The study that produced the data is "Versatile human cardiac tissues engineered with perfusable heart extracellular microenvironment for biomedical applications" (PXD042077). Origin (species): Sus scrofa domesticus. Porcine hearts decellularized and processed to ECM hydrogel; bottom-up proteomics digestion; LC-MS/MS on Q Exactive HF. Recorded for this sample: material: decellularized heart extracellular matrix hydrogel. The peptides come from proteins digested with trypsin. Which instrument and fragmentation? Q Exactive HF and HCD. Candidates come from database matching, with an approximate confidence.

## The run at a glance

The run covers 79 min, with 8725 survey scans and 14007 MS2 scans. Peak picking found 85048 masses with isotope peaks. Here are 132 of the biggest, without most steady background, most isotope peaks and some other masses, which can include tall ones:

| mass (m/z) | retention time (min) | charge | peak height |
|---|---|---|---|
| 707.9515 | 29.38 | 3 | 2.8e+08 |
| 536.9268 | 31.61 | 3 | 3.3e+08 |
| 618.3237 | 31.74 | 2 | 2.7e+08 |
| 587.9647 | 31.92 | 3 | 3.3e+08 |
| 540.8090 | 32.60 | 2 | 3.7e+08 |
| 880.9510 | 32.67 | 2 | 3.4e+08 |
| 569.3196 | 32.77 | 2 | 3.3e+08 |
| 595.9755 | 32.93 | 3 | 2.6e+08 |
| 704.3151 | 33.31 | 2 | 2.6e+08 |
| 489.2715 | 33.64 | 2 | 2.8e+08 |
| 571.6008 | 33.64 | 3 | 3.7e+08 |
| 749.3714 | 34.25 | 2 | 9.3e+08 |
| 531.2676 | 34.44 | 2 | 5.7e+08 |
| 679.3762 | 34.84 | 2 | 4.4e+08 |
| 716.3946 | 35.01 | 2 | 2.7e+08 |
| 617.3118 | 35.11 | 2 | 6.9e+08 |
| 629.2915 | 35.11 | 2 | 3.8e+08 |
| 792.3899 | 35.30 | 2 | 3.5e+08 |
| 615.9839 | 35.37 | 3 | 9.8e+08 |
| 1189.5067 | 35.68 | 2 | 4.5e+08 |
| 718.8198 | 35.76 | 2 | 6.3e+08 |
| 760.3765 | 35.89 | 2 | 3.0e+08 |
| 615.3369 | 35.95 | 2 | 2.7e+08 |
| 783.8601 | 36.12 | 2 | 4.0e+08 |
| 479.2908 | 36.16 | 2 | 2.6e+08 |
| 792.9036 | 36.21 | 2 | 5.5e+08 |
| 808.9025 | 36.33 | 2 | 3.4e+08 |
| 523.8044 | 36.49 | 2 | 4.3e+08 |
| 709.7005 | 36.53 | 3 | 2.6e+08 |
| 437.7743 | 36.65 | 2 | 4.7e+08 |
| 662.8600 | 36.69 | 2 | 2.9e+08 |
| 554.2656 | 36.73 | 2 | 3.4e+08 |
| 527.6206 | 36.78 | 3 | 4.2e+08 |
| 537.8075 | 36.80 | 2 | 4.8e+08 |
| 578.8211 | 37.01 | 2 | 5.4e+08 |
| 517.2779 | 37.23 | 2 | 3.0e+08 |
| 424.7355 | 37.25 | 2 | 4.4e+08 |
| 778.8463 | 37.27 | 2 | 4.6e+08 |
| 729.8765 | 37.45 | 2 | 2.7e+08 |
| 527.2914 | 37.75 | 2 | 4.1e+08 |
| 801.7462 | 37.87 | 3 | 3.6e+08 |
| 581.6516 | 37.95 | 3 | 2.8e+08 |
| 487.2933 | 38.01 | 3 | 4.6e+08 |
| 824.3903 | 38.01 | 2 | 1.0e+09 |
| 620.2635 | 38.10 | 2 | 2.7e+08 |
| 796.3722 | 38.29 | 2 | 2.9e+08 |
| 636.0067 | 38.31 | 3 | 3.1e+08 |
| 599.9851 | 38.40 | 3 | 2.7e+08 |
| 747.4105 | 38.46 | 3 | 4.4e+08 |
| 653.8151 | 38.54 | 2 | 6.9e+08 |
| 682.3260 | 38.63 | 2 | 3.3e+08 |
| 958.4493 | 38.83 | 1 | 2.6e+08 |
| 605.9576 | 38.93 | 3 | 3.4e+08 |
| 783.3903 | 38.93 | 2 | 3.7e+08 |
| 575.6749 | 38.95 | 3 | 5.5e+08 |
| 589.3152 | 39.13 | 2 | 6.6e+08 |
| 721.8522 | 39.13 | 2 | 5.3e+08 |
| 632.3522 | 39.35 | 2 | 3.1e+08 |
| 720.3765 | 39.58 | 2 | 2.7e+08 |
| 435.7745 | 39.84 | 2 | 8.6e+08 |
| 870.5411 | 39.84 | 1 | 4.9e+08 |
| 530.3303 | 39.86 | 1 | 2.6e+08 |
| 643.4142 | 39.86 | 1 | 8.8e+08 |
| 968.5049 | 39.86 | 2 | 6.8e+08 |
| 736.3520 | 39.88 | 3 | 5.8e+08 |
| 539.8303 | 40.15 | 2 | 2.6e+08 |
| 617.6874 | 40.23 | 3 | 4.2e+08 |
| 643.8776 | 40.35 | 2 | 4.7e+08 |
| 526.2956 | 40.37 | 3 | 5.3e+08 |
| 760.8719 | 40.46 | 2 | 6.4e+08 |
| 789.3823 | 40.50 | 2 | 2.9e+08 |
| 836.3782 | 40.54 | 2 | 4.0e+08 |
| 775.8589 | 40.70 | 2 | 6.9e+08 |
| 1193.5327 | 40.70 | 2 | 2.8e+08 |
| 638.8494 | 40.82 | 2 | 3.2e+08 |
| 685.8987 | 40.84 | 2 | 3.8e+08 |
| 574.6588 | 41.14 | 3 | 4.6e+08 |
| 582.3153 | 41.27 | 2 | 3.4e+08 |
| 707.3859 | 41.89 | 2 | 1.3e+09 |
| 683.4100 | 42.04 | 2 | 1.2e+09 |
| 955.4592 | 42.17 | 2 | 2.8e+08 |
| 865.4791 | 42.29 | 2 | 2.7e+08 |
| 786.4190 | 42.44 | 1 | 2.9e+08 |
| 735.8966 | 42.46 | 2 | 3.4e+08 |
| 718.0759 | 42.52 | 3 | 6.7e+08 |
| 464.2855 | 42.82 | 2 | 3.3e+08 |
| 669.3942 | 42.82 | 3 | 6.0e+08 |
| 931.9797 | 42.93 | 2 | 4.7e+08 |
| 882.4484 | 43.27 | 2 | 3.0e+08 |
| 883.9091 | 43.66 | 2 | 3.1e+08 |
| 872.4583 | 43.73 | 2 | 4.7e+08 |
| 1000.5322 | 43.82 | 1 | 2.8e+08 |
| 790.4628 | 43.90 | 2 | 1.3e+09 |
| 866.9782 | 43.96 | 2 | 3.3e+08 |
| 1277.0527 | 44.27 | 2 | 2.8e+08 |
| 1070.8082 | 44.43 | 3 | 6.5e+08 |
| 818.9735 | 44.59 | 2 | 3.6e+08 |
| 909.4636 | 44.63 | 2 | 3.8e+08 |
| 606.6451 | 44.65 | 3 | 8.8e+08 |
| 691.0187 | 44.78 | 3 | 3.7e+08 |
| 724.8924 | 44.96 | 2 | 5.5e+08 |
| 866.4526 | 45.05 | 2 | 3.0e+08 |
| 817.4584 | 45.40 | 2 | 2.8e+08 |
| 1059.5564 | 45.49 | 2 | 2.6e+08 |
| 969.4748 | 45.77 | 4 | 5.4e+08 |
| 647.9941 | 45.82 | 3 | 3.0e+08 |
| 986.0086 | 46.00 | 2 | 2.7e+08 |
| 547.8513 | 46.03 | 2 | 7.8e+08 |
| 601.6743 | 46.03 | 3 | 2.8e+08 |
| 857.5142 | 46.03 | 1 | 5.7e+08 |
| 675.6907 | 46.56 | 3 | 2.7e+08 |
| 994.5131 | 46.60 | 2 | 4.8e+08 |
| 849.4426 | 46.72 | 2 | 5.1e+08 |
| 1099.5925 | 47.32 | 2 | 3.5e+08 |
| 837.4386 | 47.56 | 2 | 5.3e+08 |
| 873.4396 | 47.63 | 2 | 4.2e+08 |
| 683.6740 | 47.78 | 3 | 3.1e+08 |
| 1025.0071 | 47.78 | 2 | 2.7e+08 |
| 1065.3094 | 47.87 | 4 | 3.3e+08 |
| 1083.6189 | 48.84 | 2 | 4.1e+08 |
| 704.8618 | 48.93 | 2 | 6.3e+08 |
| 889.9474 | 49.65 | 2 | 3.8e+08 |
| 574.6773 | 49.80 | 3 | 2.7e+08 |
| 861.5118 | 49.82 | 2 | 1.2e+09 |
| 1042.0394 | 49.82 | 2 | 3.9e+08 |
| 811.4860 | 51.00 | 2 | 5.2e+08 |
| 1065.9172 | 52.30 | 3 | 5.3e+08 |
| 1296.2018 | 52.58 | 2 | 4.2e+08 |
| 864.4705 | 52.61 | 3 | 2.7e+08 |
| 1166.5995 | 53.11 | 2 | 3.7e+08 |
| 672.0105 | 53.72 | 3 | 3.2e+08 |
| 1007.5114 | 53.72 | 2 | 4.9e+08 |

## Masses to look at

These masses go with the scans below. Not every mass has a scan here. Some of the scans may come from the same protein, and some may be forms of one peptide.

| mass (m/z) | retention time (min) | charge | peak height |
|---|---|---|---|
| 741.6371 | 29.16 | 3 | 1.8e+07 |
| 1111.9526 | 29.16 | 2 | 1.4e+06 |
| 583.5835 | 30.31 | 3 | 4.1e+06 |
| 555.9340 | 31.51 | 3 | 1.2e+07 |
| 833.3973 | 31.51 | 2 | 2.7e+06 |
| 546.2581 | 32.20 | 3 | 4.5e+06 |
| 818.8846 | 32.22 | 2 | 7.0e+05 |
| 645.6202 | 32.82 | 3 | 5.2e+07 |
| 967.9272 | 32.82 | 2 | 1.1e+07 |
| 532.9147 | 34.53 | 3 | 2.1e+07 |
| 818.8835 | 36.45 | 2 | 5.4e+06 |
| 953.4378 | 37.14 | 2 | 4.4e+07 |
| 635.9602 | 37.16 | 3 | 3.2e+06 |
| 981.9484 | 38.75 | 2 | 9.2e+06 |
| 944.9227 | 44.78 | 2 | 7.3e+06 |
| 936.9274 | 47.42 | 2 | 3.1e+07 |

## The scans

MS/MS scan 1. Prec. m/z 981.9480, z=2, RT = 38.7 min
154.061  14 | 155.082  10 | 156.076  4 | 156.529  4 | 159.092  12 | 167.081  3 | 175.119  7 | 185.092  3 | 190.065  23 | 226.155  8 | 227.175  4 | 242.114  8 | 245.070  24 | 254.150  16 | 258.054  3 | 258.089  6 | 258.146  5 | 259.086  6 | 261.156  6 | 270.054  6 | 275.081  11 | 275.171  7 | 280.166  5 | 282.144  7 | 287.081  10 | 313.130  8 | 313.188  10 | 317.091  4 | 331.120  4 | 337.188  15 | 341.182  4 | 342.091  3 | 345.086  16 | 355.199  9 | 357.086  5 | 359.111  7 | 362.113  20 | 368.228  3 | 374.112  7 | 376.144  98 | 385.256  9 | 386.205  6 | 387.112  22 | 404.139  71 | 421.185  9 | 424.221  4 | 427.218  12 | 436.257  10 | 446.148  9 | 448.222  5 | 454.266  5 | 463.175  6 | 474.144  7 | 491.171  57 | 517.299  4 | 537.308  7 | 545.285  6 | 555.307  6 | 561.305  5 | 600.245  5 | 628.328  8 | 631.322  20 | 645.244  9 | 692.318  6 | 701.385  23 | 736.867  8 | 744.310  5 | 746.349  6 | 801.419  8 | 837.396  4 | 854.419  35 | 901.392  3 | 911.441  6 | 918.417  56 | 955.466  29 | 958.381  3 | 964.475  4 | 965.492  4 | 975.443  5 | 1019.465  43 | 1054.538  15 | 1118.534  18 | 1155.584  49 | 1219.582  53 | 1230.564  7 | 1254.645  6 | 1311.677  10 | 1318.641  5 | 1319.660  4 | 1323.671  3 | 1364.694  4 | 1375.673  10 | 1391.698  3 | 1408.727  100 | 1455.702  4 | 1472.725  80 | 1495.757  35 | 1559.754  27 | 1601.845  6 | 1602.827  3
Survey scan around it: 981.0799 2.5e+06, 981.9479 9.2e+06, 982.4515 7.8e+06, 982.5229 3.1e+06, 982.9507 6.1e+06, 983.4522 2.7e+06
Annotated peaks:
- 1408.727: y_13-CH4SO
- 376.144: a_2
- 1472.725: y_13
- 404.139: b_2
- 491.171: b_3
- 918.417: y_7
- 1219.582: y_10
- 1155.584: y_10-CH4SO
- 1019.465: y_8
- 854.419: y_7-CH4SO
- 1495.757: y_14-CH4SO
- 955.466: y_8-CH4SO
- 1559.754: y_14
- 190.065: a_1
- 1118.534: y_9
- 254.150: internal PGV
- 1054.538: y_9-CH4SO
- 427.218: internal VTPE
- 159.092: immonium W
- 1375.673: y_12
- 155.082: internal PG
- 1311.677: y_12-CH4SO
- 645.244: b_5
- 355.199: internal PGVT
- 385.256: y_3
- 736.867: y_13 2+
- 242.114: internal SPG
- 175.119: y_1
- 692.318: y_5
- 1254.645: y_11-CH4SO
- 463.175: a_3
- 258.089: internal C[Carbamidomethyl]P
- 545.285: y_4
- 258.146: internal GVT
- 1318.641: y_11
- 454.266: internal PGVTV
- 744.310: b_6
- 1455.702: y_13-NH3
- 341.182: internal SPGV
- 185.092: internal SP
- 167.081: internal SP-H2O
- 901.392: y_7-NH3
- 368.228: y_3-NH3
Possible peptides:
* [Carbamidomethyl]-C[Carbamidomethyl]WSPGVTVTPEM[Oxidation]C[Carbamidomethyl]PIR (0.70)
Protein: Fibrillin-1 (FBN1, Q9TV36), if the peptide is right

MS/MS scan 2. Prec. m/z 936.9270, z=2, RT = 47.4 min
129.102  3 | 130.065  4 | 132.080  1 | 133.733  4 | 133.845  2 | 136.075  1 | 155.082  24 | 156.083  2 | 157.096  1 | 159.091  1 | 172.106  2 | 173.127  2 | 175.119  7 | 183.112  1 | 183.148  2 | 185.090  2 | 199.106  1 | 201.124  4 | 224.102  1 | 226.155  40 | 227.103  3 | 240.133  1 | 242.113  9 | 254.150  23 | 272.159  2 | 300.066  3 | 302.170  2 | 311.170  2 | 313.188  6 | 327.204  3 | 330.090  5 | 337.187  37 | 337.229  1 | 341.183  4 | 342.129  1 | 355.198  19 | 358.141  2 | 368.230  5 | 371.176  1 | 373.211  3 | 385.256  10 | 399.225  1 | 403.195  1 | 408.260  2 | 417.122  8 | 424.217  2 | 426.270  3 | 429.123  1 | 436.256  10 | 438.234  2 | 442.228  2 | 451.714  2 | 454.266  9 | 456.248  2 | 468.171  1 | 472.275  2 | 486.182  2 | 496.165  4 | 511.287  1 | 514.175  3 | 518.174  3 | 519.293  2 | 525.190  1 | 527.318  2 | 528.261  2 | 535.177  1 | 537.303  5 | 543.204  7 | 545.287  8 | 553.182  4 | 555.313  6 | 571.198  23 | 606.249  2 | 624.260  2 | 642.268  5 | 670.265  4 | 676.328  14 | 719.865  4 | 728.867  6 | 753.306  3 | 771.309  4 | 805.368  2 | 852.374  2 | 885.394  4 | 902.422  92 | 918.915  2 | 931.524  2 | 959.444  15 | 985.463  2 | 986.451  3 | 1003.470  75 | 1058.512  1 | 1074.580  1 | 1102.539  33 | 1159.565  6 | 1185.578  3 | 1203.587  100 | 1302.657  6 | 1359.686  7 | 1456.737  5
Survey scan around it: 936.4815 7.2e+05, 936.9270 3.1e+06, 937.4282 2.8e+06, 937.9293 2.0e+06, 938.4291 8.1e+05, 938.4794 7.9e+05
Annotated peaks:
- 1203.587: y_10
- 902.422: y_7
- 1003.470: y_8
- 1102.539: y_9
- 155.082: internal PG
- 571.198: b_5
- 254.150: internal PGV
- 355.198: internal PGVT
- 676.328: y_5
- 385.256: y_3
- 242.113: internal SPG
- 454.266: internal PGVTV
- 417.122: b_3
- 545.287: y_4
- 543.204: a_5
- 175.119: y_1
- 1359.686: y_12
- 1302.657: y_11
- 555.313: internal PGVTVT
- 728.867: y_13 2+
- 1456.737: y_13
- 642.268: a_6
- 330.090: b_2
- 368.230: y_3-NH3
- 670.265: b_6
- 201.124: internal VT
- 553.182: b_5-H2O
- 719.865: y_13-H2O 2+
- 341.183: internal SPGV
- 496.165: b_4-H2O
- 885.394: y_7-NH3
- 771.309: b_7
- 753.306: b_7-H2O
- 518.174: internal PEMC[Carbamidomethyl]
- 514.175: b_4
- 1185.578: y_10-H2O
- 129.102: internal GV-CO
- 986.451: y_8-NH3
- 227.103: internal PE
- 852.374: b_8-H2O
- 528.261: y_4-NH3
- 486.182: a_4
- 302.170: internal TVT
- 185.090: internal SP
- 985.463: y_8-H2O
- 805.368: y_6
- 173.127: internal VT-CO
- 358.141: internal PEM
- 156.083: internal PG 13C
- 199.106: internal TP
- 371.176: internal C[Carbamidomethyl]PI
- 159.091: immonium W
- 183.112: internal VT-H2O
- 157.096: internal GV
- 224.102: internal SPG-H2O
- 399.225: internal TVTP
Possible peptides:
* C[Pyro-carbamidomethyl]WSPGVTVTPEMC[Carbamidomethyl]PIR (0.75)
Protein: Fibrillin-1 (FBN1, Q9TV36), if the peptide is right

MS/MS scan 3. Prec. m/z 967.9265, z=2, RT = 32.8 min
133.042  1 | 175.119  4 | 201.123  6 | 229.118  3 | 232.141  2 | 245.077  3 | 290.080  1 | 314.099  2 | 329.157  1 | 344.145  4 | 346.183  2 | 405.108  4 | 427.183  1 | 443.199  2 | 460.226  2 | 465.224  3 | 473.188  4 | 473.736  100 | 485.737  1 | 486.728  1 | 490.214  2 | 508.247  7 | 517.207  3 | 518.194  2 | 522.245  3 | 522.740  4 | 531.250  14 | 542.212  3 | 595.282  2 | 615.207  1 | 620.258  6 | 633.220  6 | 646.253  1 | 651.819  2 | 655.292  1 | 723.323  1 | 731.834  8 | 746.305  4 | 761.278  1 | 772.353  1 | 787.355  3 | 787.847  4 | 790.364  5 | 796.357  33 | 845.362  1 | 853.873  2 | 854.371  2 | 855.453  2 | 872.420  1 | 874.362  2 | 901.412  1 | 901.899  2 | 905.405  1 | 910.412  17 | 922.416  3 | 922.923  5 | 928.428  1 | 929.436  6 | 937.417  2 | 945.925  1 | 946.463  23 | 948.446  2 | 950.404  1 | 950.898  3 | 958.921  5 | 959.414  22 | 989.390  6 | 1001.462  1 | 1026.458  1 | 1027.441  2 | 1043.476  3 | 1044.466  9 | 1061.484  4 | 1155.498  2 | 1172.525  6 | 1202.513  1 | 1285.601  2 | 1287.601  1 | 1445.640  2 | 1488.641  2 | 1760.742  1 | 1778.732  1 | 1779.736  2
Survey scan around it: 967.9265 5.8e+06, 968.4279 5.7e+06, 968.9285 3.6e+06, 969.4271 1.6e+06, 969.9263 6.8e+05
Annotated peaks:
- 473.736: y_8 2+
- 796.357: y_13 2+
- 946.463: y_8
- 959.414: parent-NH3 2+
- 910.412: y_15 2+
- 531.250: y_9 2+
- 1044.466: y_9-NH3
- 731.834: y_12 2+
- 929.436: y_8-NH3
- 620.258: y_5
- 633.220: b_5
- 201.123: a_2
- 1172.525: y_10-NH3
- 989.390: b_8
- 958.921: parent-H2O 2+
- 344.145: b_3
- 473.188: b_4
- 787.847: y_13-NH3 2+
- 405.108: internal DEC[Carbamidomethyl]
- 1061.484: y_9
- 522.740: y_9-NH3 2+
- 175.119: y_1
- 746.305: b_6
- 517.207: internal C[Carbamidomethyl]LQN[Deamidated]
- 229.118: b_2
- 245.077: internal DE
- 465.224: y_8-NH3 2+
- 787.355: y_13-H2O 2+
- 854.371: y_14 2+ 13C
- 1285.601: y_11-NH3
- 460.226: y_4
- 232.141: y_2
- 1445.640: y_12-NH3
- 346.183: y_3
- 651.819: y_11 2+
- 595.282: y_10 2+
- 901.899: y_15-NH3 2+
- 518.194: internal IDEC[Carbamidomethyl]
- 874.362: b_7
- 853.873: y_14 2+
- 443.199: y_4-NH3
- 329.157: y_3-NH3
- 723.323: y_12-NH3 2+
- 290.080: internal EC[Carbamidomethyl]
- 1202.513: b_10
- 1760.742: b_15
- 615.207: b_5-H2O
- 872.420: y_7-NH3
- 845.362: y_14-NH3 2+
- 133.042: immonium C(cam)
- 901.412: y_15-H2O 2+
Possible peptides:
* DIDEC[Carbamidomethyl]LQN[Deamidated]GRIC[Carbamidomethyl]NNGR (0.99)
Protein: Fibrillin-1 (FBN1, Q9TV36)

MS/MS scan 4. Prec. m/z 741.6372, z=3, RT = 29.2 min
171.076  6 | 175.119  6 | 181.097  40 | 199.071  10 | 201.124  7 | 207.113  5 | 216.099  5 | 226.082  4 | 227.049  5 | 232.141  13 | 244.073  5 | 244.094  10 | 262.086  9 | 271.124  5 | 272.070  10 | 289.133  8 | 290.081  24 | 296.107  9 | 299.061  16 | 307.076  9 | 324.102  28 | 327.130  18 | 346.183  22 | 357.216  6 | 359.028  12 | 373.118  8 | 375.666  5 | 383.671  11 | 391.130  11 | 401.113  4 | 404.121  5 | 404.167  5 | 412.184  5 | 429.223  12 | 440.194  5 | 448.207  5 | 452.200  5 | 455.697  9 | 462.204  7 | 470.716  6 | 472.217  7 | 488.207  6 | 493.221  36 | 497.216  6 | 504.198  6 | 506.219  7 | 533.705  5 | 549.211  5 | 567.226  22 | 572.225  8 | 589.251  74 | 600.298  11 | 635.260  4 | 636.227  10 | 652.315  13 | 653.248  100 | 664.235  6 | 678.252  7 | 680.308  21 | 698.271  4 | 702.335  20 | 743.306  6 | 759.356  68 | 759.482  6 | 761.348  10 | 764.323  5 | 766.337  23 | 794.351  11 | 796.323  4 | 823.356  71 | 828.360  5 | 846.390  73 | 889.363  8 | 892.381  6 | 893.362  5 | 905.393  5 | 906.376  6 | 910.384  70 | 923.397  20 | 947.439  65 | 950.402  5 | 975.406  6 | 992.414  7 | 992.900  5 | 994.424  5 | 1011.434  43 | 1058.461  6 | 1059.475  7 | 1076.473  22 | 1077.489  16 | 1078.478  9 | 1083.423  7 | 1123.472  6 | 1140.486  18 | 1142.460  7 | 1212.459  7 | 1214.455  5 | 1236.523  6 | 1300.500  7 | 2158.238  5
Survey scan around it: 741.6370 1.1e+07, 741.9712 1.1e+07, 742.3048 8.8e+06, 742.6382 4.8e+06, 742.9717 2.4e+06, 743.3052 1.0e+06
Annotated peaks:
- 653.248: y_5
- 589.251: y_5-CH4SO
- 846.390: y_8-CH4SO
- 823.356: y_7
- 910.384: y_8
- 759.356: y_7-CH4SO
- 947.439: y_9-CH4SO
- 1011.434: y_9
- 493.221: y_4
- 324.102: b_2
- 290.081: internal EC[Carbamidomethyl]
- 766.337: y_6
- 567.226: b_4
- 346.183: y_3
- 680.308: b_5
- 702.335: y_6-CH4SO
- 923.397: b_7
- 1140.486: y_10
- 327.130: y_5 2+
- 232.141: y_2
- 652.315: a_5
- 429.223: y_4-CH4SO
- 794.351: b_6
- 383.671: y_6 2+
- 391.130: internal C[Carbamidomethyl]ET
- 272.070: internal EC[Carbamidomethyl]-H2O
- 244.094: internal NE
- 636.227: y_5-NH3
- 262.086: internal M[Oxidation]N
- 455.697: y_8 2+
- 296.107: a_2
- 289.133: internal C[Carbamidomethyl]K
- 373.118: internal C[Carbamidomethyl]ET-H2O
- 462.204: b_7 2+
- 1300.500: y_11
- 506.219: y_9 2+
- 1083.423: b_8
- 1212.459: b_9
- 175.119: y_1
- 906.376: b_7-NH3
- 357.216: internal KDI
- 892.381: y_8-H2O
- 497.216: y_9-H2O 2+
- 1123.472: y_10-NH3
- 549.211: b_4-H2O
- 950.402: y_16 2+
- 404.121: internal NEC[Carbamidomethyl]
- 994.424: y_9-NH3
- 893.362: y_8-NH3
- 452.200: b_3
- 533.705: b_8-NH3 2+
- 216.099: internal NE-CO
- 412.184: y_7 2+
- 905.393: b_7-H2O
- 226.082: internal NE-H2O
Possible peptides:
* YC[Carbamidomethyl]KDINEC[Carbamidomethyl]ETSGIC[Carbamidomethyl]M[Oxidation]NGR (0.99)
Protein: Fibrillin-1 (FBN1, Q9TV36)

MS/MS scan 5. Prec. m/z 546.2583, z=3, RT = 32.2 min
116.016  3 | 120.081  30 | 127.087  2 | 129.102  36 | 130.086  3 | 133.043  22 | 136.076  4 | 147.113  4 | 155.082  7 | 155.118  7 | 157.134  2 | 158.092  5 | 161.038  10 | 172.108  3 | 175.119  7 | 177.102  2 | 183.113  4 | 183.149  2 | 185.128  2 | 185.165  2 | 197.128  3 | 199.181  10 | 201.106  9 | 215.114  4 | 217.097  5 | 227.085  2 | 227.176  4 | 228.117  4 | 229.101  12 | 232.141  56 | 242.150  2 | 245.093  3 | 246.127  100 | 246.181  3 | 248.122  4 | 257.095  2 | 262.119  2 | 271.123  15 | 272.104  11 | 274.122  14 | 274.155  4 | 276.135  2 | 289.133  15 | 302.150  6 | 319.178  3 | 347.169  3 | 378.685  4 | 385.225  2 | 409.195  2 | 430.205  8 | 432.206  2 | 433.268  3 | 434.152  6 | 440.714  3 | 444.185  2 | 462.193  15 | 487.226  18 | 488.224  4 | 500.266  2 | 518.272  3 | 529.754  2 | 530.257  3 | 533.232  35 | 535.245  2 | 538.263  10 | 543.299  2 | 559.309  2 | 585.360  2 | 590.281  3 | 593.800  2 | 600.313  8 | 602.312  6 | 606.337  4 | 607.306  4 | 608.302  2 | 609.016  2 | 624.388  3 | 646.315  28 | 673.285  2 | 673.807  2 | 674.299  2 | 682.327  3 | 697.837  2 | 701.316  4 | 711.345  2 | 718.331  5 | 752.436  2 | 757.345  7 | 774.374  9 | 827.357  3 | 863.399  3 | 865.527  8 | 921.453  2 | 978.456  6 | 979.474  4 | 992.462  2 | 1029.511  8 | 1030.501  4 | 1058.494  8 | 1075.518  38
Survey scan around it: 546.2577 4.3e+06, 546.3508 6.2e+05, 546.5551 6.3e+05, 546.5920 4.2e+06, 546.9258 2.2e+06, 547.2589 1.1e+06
Annotated peaks:
- 246.127: a_2
- 232.141: y_2
- 1075.518: y_10
- 533.232: y_5
- 120.081: immonium F
- 646.315: y_6
- 133.043: a_1
- 487.226: b_8-H2O 2+
- 462.193: y_4
- 289.133: internal C[Carbamidomethyl]K
- 274.122: b_2
- 538.263: y_10 2+
- 774.374: y_7
- 1058.494: y_10-NH3
- 155.082: internal PG
- 175.119: y_1
- 757.345: y_7-NH3
- 302.150: internal PGF
- 978.456: y_9
- 434.152: b_3
- 602.312: y_11 2+
- 158.092: y_1-NH3
- 215.114: y_2-NH3
- 378.685: y_7-H2O 2+
- 863.399: b_7
- 682.327: y_12 2+
- 530.257: y_10-NH3 2+ 13C
- 347.169: y_3
- 593.800: y_11-NH3 2+
- 921.453: y_8
- 276.135: internal FQ
- 529.754: y_10-NH3 2+
- 157.134: internal LA-CO
- 242.150: internal QL
- 185.128: internal LA
- 127.087: internal PG-CO
- 673.807: y_12-NH3 2+
- 432.206: b_7 2+
- 444.185: y_4-H2O
Possible peptides:
* C[Carbamidomethyl]IC[Carbamidomethyl]KPGFQLAS[Formyl]DGR (0.90)
Protein: Fibrillin-1 (FBN1, Q9TV36)

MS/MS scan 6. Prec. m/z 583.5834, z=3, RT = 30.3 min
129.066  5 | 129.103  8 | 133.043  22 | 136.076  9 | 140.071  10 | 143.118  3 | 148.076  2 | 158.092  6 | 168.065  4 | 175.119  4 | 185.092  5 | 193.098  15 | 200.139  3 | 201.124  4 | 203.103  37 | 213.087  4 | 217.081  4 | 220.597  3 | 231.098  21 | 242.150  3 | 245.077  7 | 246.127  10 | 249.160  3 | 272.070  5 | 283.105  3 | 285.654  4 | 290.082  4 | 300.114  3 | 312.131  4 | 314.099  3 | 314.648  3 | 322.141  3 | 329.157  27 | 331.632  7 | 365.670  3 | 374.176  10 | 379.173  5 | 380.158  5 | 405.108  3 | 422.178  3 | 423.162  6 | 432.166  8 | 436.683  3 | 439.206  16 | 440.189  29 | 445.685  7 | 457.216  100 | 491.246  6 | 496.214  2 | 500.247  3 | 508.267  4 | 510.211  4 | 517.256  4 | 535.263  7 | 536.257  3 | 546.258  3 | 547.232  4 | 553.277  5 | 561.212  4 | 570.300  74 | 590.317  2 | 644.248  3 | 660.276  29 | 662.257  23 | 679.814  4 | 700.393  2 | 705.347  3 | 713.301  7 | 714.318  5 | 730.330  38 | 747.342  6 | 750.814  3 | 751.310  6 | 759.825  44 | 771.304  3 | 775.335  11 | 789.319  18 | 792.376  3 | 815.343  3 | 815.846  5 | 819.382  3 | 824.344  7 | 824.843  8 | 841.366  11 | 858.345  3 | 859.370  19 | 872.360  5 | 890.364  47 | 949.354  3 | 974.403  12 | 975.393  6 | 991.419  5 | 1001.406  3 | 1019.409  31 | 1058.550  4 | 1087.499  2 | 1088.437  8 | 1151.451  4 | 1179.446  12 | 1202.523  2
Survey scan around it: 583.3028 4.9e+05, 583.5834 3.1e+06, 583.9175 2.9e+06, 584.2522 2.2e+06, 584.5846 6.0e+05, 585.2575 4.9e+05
Annotated peaks:
- 457.216: y_4
- 570.300: y_5
- 890.364: b_7
- 759.825: y_12 2+
- 730.330: y_6
- 203.103: a_2
- 1019.409: b_8
- 440.189: y_4-NH3
- 329.157: y_3
- 662.257: b_5
- 133.043: immonium C(cam)
- 231.098: b_2
- 859.370: y_7
- 439.206: y_4-H2O
- 974.403: y_8
- 1179.446: b_9
- 841.366: y_7-H2O
- 775.335: b_6
- 432.166: internal C[Carbamidomethyl]RD
- 824.843: y_13 2+ 13C
- 445.685: b_7 2+
- 245.077: internal DE
- 331.632: b_5 2+
- 824.344: y_13 2+
- 713.301: y_6-NH3
- 751.310: y_12-NH3 2+
- 747.342: a_6
- 158.092: y_1-NH3
- 379.173: b_6-H2O 2+
- 991.419: a_8
- 553.277: y_5-NH3
- 815.846: y_13-NH3 2+
- 872.360: b_7-H2O
- 272.070: internal EC[Carbamidomethyl]-H2O
- 1151.451: a_9
- 561.212: internal EC[Carbamidomethyl]RD
- 290.082: internal EC[Carbamidomethyl]
- 679.814: y_11 2+
- 312.131: y_3-NH3
- 213.087: b_2-H2O
- 510.211: b_8 2+
- 217.081: internal DE-CO
- 285.654: y_5 2+
- 175.119: y_1
- 547.232: b_4
- 365.670: y_6 2+
- 500.247: internal RDID
- 750.814: y_12-H2O 2+
- 283.105: internal QN[Ammonia-loss]G
- 815.343: y_13-H2O 2+
- 436.683: b_7-H2O 2+
- 220.597: y_4-NH3 2+
- 1001.406: b_8-H2O
- 644.248: b_5-H2O
- 405.108: internal DEC[Carbamidomethyl]
- 242.150: internal LQ
- 1087.499: y_9
- 1202.523: y_10
Possible peptides:
* TEC[Carbamidomethyl]RDIDEC[Carbamidomethyl]LQN[Ammonia-loss]GR (0.70)
Protein: Fibrillin-1 (FBN1, Q9TV36), if the peptide is right

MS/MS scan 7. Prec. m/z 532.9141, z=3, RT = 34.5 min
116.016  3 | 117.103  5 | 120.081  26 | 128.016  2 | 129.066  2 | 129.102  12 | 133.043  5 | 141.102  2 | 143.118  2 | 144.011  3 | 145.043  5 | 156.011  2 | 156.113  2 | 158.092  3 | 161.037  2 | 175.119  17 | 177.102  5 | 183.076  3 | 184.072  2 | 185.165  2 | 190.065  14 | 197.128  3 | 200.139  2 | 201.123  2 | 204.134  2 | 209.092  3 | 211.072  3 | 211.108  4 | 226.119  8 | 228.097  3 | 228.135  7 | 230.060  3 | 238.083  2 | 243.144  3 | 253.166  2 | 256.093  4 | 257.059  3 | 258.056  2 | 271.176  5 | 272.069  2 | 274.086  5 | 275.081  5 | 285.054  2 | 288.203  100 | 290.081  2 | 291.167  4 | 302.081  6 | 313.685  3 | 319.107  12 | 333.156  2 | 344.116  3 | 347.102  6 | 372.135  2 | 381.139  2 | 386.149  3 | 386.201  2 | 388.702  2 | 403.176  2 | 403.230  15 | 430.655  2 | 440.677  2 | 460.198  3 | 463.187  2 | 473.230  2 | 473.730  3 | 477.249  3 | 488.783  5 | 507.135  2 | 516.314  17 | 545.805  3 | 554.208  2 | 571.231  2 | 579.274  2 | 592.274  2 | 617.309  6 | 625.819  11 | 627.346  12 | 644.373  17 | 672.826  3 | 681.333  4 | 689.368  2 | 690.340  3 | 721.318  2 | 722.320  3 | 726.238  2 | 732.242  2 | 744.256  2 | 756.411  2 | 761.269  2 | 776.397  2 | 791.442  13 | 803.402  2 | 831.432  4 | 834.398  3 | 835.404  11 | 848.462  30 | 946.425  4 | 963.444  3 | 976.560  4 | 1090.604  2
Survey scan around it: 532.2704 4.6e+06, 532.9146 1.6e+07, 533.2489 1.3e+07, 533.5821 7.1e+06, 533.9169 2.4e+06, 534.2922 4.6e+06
Annotated peaks:
- 288.203: y_2
- 848.462: y_7
- 120.081: immonium F
- 175.119: y_1
- 644.373: y_5
- 516.314: y_4
- 403.230: y_3
- 190.065: a_1
- 791.442: y_6
- 319.107: a_2
- 627.346: y_5-NH3
- 625.819: y_10 2+
- 347.102: b_2
- 617.309: y_10-NH3 2+
- 488.783: y_8 2+
- 271.176: y_2-NH3
- 133.043: immonium C(cam)
- 275.081: internal C[Carbamidomethyl]N
- 976.560: y_8
- 681.333: y_11-H2O 2+
- 831.432: y_7-NH3
- 313.685: y_5-H2O 2+
- 158.092: y_1-NH3
- 243.144: internal NK
- 545.805: y_9 2+
- 690.340: y_11 2+
- 460.198: internal C[Carbamidomethyl]NKG
- 1090.604: y_9
- 272.069: internal EC[Carbamidomethyl]-H2O
- 290.081: internal EC[Carbamidomethyl]
- 403.176: internal C[Carbamidomethyl]NK
- 732.242: b_5-NH3
- 386.201: y_3-NH3
- 333.156: internal GFQ
- 507.135: b_3
Possible peptides:
* [Carbamidomethyl]-C[Carbamidomethyl]EC[Carbamidomethyl]NKGFQLDLR (0.75)
Protein: Fibrillin-1 (FBN1, Q9TV36), if the peptide is right

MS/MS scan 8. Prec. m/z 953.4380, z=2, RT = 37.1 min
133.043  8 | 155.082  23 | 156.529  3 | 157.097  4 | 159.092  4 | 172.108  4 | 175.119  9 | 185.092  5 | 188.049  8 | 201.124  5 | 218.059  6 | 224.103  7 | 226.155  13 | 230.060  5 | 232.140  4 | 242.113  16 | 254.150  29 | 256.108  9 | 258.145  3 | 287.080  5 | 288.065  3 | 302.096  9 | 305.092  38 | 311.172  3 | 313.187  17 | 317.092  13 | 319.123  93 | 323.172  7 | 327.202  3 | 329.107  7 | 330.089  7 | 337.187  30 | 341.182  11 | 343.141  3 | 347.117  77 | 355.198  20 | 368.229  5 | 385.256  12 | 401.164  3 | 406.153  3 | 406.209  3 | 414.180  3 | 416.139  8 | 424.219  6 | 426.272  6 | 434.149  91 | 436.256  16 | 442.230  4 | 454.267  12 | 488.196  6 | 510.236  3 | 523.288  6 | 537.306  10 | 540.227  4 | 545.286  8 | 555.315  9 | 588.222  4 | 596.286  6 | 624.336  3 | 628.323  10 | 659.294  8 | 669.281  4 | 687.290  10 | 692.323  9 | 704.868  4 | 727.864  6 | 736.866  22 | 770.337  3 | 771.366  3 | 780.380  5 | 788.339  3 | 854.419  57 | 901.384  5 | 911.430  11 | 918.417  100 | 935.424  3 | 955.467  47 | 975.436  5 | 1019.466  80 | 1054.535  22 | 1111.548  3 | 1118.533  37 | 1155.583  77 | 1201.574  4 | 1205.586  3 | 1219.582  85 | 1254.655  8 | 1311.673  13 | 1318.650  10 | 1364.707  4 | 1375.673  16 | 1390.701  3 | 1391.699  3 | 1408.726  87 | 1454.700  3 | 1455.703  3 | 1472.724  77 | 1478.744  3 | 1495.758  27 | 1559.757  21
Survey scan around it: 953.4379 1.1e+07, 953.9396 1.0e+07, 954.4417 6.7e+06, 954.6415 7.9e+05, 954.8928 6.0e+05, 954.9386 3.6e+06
Annotated peaks:
- 918.417: y_7
- 319.123: a_2
- 434.149: b_3
- 1408.726: y_13-CH4SO
- 1219.582: y_10
- 1019.466: y_8
- 1155.583: y_10-CH4SO
- 1472.724: y_13
- 347.117: b_2
- 854.419: y_7-CH4SO
- 955.467: y_8-CH4SO
- 1118.533: y_9
- 254.150: internal PGV
- 1495.758: y_14-CH4SO
- 155.082: internal PG
- 736.866: y_13 2+
- 1054.535: y_9-CH4SO
- 1559.757: y_14
- 355.198: internal PGVT
- 1375.673: y_12
- 242.113: internal SPG
- 1311.673: y_12-CH4SO
- 454.267: internal PGVTV
- 385.256: y_3
- 341.182: internal SPGV
- 1318.650: y_11
- 628.323: y_5-CH4SO
- 687.290: b_6
- 175.119: y_1
- 692.323: y_5
- 555.315: internal PGVTVT
- 416.139: b_3-H2O
- 1254.655: y_11-CH4SO
- 659.294: a_6
- 133.043: a_1
- 545.286: y_4
- 329.107: b_2-H2O
- 224.103: internal SPG-H2O
- 727.864: y_13-H2O 2+
- 185.092: internal SP
- 201.124: internal VT
- 368.229: y_3-NH3
- 780.380: y_14 2+
- 901.384: y_7-NH3
- 704.868: y_13-CH4SO 2+
- 159.092: immonium W
- 588.222: b_5
- 669.281: b_6-H2O
- 1201.574: y_10-H2O
- 157.097: internal GV
- 406.153: a_3
- 788.339: b_7
- 1455.703: y_13-NH3
- 770.337: b_7-H2O
- 510.236: y_8 2+
- 258.145: internal GVT
Possible peptides:
* C[Carbamidomethyl]WSPGVTVTPEM[Oxidation]C[Carbamidomethyl]PIR (0.99)
Protein: Fibrillin-1 (FBN1, Q9TV36)

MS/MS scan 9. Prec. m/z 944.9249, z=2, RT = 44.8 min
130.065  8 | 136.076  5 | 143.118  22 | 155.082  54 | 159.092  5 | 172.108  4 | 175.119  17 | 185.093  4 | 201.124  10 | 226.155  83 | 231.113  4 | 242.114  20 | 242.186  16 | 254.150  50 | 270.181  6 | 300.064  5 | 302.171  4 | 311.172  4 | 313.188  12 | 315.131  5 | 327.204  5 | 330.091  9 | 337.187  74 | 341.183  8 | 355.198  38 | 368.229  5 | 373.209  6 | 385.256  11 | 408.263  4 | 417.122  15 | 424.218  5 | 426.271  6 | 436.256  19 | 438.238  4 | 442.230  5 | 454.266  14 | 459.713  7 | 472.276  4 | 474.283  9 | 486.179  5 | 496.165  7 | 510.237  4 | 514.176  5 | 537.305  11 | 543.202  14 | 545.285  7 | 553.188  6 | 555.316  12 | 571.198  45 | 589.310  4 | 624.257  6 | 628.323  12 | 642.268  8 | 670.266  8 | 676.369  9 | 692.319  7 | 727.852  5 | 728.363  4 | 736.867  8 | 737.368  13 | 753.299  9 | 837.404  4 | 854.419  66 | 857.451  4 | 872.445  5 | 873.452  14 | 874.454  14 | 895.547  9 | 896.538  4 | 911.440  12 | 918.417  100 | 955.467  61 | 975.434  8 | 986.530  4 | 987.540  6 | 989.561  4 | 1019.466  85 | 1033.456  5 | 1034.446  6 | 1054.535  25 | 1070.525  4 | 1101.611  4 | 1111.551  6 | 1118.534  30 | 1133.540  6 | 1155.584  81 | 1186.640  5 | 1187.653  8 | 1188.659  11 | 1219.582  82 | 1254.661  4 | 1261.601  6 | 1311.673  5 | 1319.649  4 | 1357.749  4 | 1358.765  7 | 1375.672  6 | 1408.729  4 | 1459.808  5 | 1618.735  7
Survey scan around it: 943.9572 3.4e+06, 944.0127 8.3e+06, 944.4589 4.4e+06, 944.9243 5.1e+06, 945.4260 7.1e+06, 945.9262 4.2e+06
Against scan 8, this peptide measures about 17.03 Da lighter. The peaks in common include that scan's y_5, y_7, y_8, y_8 2+, y_9, y_10, y_12 and y_13 2+. Shifted by that mass: scan 8's b_2 to 330.091, b_3 to 417.122, b_5 to 571.198, b_6 to 670.266.
Annotated peaks:
- 918.417: y_7
- 1019.466: y_8
- 1219.582: y_10
- 1155.584: y_10-CH4SO
- 854.419: y_7-CH4SO
- 955.467: y_8-CH4SO
- 254.150: internal PGV
- 571.198: b_5
- 355.198: internal PGVT
- 1118.534: y_9
- 1054.535: y_9-CH4SO
- 242.114: internal SPG
- 175.119: y_1
- 417.122: b_3
- 454.266: internal PGVTV
- 543.202: a_5
- 737.368: y_13 2+ 13C
- 555.316: internal PGVTVT
- 628.323: y_5-CH4SO
- 385.256: y_3
- 330.091: b_2
- 753.299: b_7-H2O
- 642.268: a_6
- 736.867: y_13 2+
- 670.266: b_6
- 341.183: internal SPGV
- 496.165: b_4-H2O
- 545.285: y_4
- 692.319: y_5
- 553.188: b_5-H2O
- 1375.672: y_12
- 514.176: b_4
- 159.092: immonium W
- 1311.673: y_12-CH4SO
- 368.229: y_3-NH3
- 486.179: a_4
- 510.237: y_8 2+
- 1408.729: y_13-CH4SO
- 302.171: internal TVT
Possible peptides:
* C[Pyro-carbamidomethyl]WSPGVTVTPEM[Oxidation]C[Carbamidomethyl]PIR (0.70)
Protein: Fibrillin-1 (FBN1, Q9TV36), if the peptide is right

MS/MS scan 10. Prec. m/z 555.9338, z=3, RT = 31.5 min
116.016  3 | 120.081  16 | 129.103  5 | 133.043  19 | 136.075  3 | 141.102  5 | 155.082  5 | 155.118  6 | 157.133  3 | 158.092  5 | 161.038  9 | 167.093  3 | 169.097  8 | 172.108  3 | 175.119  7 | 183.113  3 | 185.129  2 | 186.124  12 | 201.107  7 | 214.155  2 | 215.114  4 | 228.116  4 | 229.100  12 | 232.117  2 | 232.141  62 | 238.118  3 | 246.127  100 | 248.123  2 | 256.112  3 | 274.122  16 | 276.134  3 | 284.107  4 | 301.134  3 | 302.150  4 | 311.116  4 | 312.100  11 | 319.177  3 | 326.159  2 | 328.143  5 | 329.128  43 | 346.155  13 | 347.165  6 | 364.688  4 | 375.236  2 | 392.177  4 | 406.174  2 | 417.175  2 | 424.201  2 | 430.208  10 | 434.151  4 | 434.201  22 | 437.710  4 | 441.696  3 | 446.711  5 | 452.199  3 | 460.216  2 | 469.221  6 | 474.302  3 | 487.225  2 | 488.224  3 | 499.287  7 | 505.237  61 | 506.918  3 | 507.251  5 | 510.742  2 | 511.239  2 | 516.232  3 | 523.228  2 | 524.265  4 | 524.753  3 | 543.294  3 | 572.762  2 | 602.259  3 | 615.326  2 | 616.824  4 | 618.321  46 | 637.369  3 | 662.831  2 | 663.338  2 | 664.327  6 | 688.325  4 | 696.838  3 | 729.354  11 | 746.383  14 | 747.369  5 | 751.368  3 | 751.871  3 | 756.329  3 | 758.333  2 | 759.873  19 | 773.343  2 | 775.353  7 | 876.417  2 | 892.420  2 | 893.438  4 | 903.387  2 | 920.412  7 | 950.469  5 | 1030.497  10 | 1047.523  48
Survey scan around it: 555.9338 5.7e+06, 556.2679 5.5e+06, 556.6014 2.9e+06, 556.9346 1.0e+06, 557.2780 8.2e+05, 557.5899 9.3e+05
Against scan 5, the neutral mass is about 29.03 Da heavier. Recurring here: scan 5's b_2, b_3, y_1, y_2 and y_3. Moved by the same mass, divided by the ion's charge: that scan's y_8 to 950.469 (y_9 here), y_11 2+ to 616.824, y_12 2+ to 696.838.
Annotated peaks:
- 246.127: a_2
- 232.141: y_2
- 505.237: y_5
- 1047.523: y_10
- 618.321: y_6
- 434.201: y_4
- 133.043: a_1
- 120.081: immonium F
- 274.122: b_2
- 746.383: y_7
- 346.155: internal C[Carbamidomethyl]K[Carbamidomethyl]
- 729.354: y_7-NH3
- 430.208: internal PGFQ
- 1030.497: y_10-NH3
- 175.119: y_1
- 920.412: b_7
- 347.165: y_3
- 155.082: internal PG
- 950.469: y_9
- 158.092: y_1-NH3
- 215.114: y_2-NH3
- 524.265: y_10 2+
- 302.150: internal PGF
- 364.688: y_7-H2O 2+
- 688.325: y_12-NH3 2+
- 434.151: b_3
- 616.824: y_11 2+
- 276.134: internal FQ
- 696.838: y_12 2+
- 301.134: b_4-H2O 2+
- 516.232: b_8-NH3 2+
- 452.199: b_7-NH3 2+
- 157.133: internal LA-CO
- 543.294: internal PGFQL
- 256.112: b_2-H2O
- 892.420: a_7
- 185.129: internal LA
- 773.343: b_6
- 417.175: y_4-NH3
- 487.225: y_5-H2O
- 876.417: y_8-NH3
- 903.387: b_7-NH3
- 572.762: b_9-NH3 2+
Possible peptides:
* C[Carbamidomethyl]IC[Carbamidomethyl]K[Carbamidomethyl]PGFQLASDGR (0.90)
Protein: Fibrillin-1 (FBN1, Q9TV36)

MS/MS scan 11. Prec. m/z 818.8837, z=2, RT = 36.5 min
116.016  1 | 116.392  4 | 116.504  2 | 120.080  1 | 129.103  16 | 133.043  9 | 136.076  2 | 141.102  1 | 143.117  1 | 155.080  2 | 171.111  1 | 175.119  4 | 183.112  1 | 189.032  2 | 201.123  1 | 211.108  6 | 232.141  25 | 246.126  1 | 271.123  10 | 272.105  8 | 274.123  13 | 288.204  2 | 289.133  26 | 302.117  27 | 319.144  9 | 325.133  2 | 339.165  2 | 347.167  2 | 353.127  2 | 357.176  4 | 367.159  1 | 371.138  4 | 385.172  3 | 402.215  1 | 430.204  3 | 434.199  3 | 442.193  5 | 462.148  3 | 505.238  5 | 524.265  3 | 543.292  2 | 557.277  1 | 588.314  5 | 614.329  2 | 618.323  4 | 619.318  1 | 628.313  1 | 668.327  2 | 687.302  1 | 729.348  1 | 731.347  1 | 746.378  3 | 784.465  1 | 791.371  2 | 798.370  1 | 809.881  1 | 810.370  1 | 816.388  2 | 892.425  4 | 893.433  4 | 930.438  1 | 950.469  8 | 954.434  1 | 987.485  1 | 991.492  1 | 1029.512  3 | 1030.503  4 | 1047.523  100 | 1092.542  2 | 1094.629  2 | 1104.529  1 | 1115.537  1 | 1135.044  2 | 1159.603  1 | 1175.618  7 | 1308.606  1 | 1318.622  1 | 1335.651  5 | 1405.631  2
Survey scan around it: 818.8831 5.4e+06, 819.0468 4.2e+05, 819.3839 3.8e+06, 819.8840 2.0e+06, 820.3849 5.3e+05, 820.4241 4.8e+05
Same neutral mass as scan 5, at another charge, but 4 min later. A modification may sit on another residue here, which would move the fragments between the two sites. Shared peaks include that scan's y_1, y_2 and y_3.
Annotated peaks:
- 1047.523: y_10
- 302.117: b_2
- 289.133: internal C[Carbamidomethyl]K
- 232.141: y_2
- 274.123: a_2
- 133.043: immonium C(cam)
- 950.469: y_9
- 1175.618: y_11
- 1335.651: y_12
- 588.314: y_11 2+
- 505.238: y_5
- 1030.503: y_10-NH3
- 618.323: y_6
- 175.119: y_1
- 1029.512: y_10-H2O
- 434.199: y_4
- 462.148: b_3
- 746.378: y_7
- 524.265: y_10 2+
- 1405.631: b_12
- 189.032: b_1
- 668.327: y_12 2+
- 543.292: internal PGFQL
- 347.167: y_3
- 614.329: internal PGFQLA
- 155.080: internal PG
- 687.302: b_5
- 729.348: y_7-NH3
- 120.080: immonium F
- 810.370: parent-NH3 2+
- 809.881: parent-H2O 2+
- 402.215: internal IC[Carbamidomethyl]K
- 1318.622: y_12-NH3
Possible peptides:
* [Formyl]-C[Carbamidomethyl]IC[Carbamidomethyl]KPGFQLASDGR (0.90)
Protein: Fibrillin-1 (FBN1, Q9TV36)

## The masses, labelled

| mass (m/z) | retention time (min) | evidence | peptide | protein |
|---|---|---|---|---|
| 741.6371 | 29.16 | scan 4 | YC[Carbamidomethyl]KDINEC[Carbamidomethyl]ETSGIC[Carbamidomethyl]M[Oxidation]NGR | FBN1 |
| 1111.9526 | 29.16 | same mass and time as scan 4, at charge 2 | YC[Carbamidomethyl]KDINEC[Carbamidomethyl]ETSGIC[Carbamidomethyl]M[Oxidation]NGR | FBN1 |
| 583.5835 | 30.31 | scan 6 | TEC[Carbamidomethyl]RDIDEC[Carbamidomethyl]LQN[Ammonia-loss]GR (uncertain) | FBN1, if the peptide is right |
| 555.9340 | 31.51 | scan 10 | C[Carbamidomethyl]IC[Carbamidomethyl]K[Carbamidomethyl]PGFQLASDGR | FBN1 |
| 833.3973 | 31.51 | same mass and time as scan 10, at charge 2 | C[Carbamidomethyl]IC[Carbamidomethyl]K[Carbamidomethyl]PGFQLASDGR | FBN1 |
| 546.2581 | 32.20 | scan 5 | C[Carbamidomethyl]IC[Carbamidomethyl]KPGFQLAS[Formyl]DGR | FBN1 |
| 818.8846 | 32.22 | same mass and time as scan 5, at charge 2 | C[Carbamidomethyl]IC[Carbamidomethyl]KPGFQLAS[Formyl]DGR | FBN1 |
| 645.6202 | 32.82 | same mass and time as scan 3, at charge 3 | DIDEC[Carbamidomethyl]LQN[Deamidated]GRIC[Carbamidomethyl]NNGR | FBN1 |
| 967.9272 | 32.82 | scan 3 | DIDEC[Carbamidomethyl]LQN[Deamidated]GRIC[Carbamidomethyl]NNGR | FBN1 |
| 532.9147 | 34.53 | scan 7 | [Carbamidomethyl]-C[Carbamidomethyl]EC[Carbamidomethyl]NKGFQLDLR (uncertain) | FBN1, if the peptide is right |
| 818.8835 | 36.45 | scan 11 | [Formyl]-C[Carbamidomethyl]IC[Carbamidomethyl]KPGFQLASDGR | FBN1 |
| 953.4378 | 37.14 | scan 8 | C[Carbamidomethyl]WSPGVTVTPEM[Oxidation]C[Carbamidomethyl]PIR | FBN1 |
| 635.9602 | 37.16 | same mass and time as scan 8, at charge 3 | C[Carbamidomethyl]WSPGVTVTPEM[Oxidation]C[Carbamidomethyl]PIR | FBN1 |
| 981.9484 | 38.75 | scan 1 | [Carbamidomethyl]-C[Carbamidomethyl]WSPGVTVTPEM[Oxidation]C[Carbamidomethyl]PIR (uncertain) | FBN1, if the peptide is right |
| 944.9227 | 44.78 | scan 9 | C[Pyro-carbamidomethyl]WSPGVTVTPEM[Oxidation]C[Carbamidomethyl]PIR (uncertain) | FBN1, if the peptide is right |
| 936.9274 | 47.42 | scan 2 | C[Pyro-carbamidomethyl]WSPGVTVTPEMC[Carbamidomethyl]PIR (uncertain) | FBN1, if the peptide is right |

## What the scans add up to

- Scans 3, 4, 5, 8, 10 and 11: 4 peptides of Fibrillin-1 (FBN1, Q9TV36). These scans cover residues 365-380, 530-545 and 596-627 of its 2871 residues. Scans 1, 2, 6, 7 and 9 may belong here too.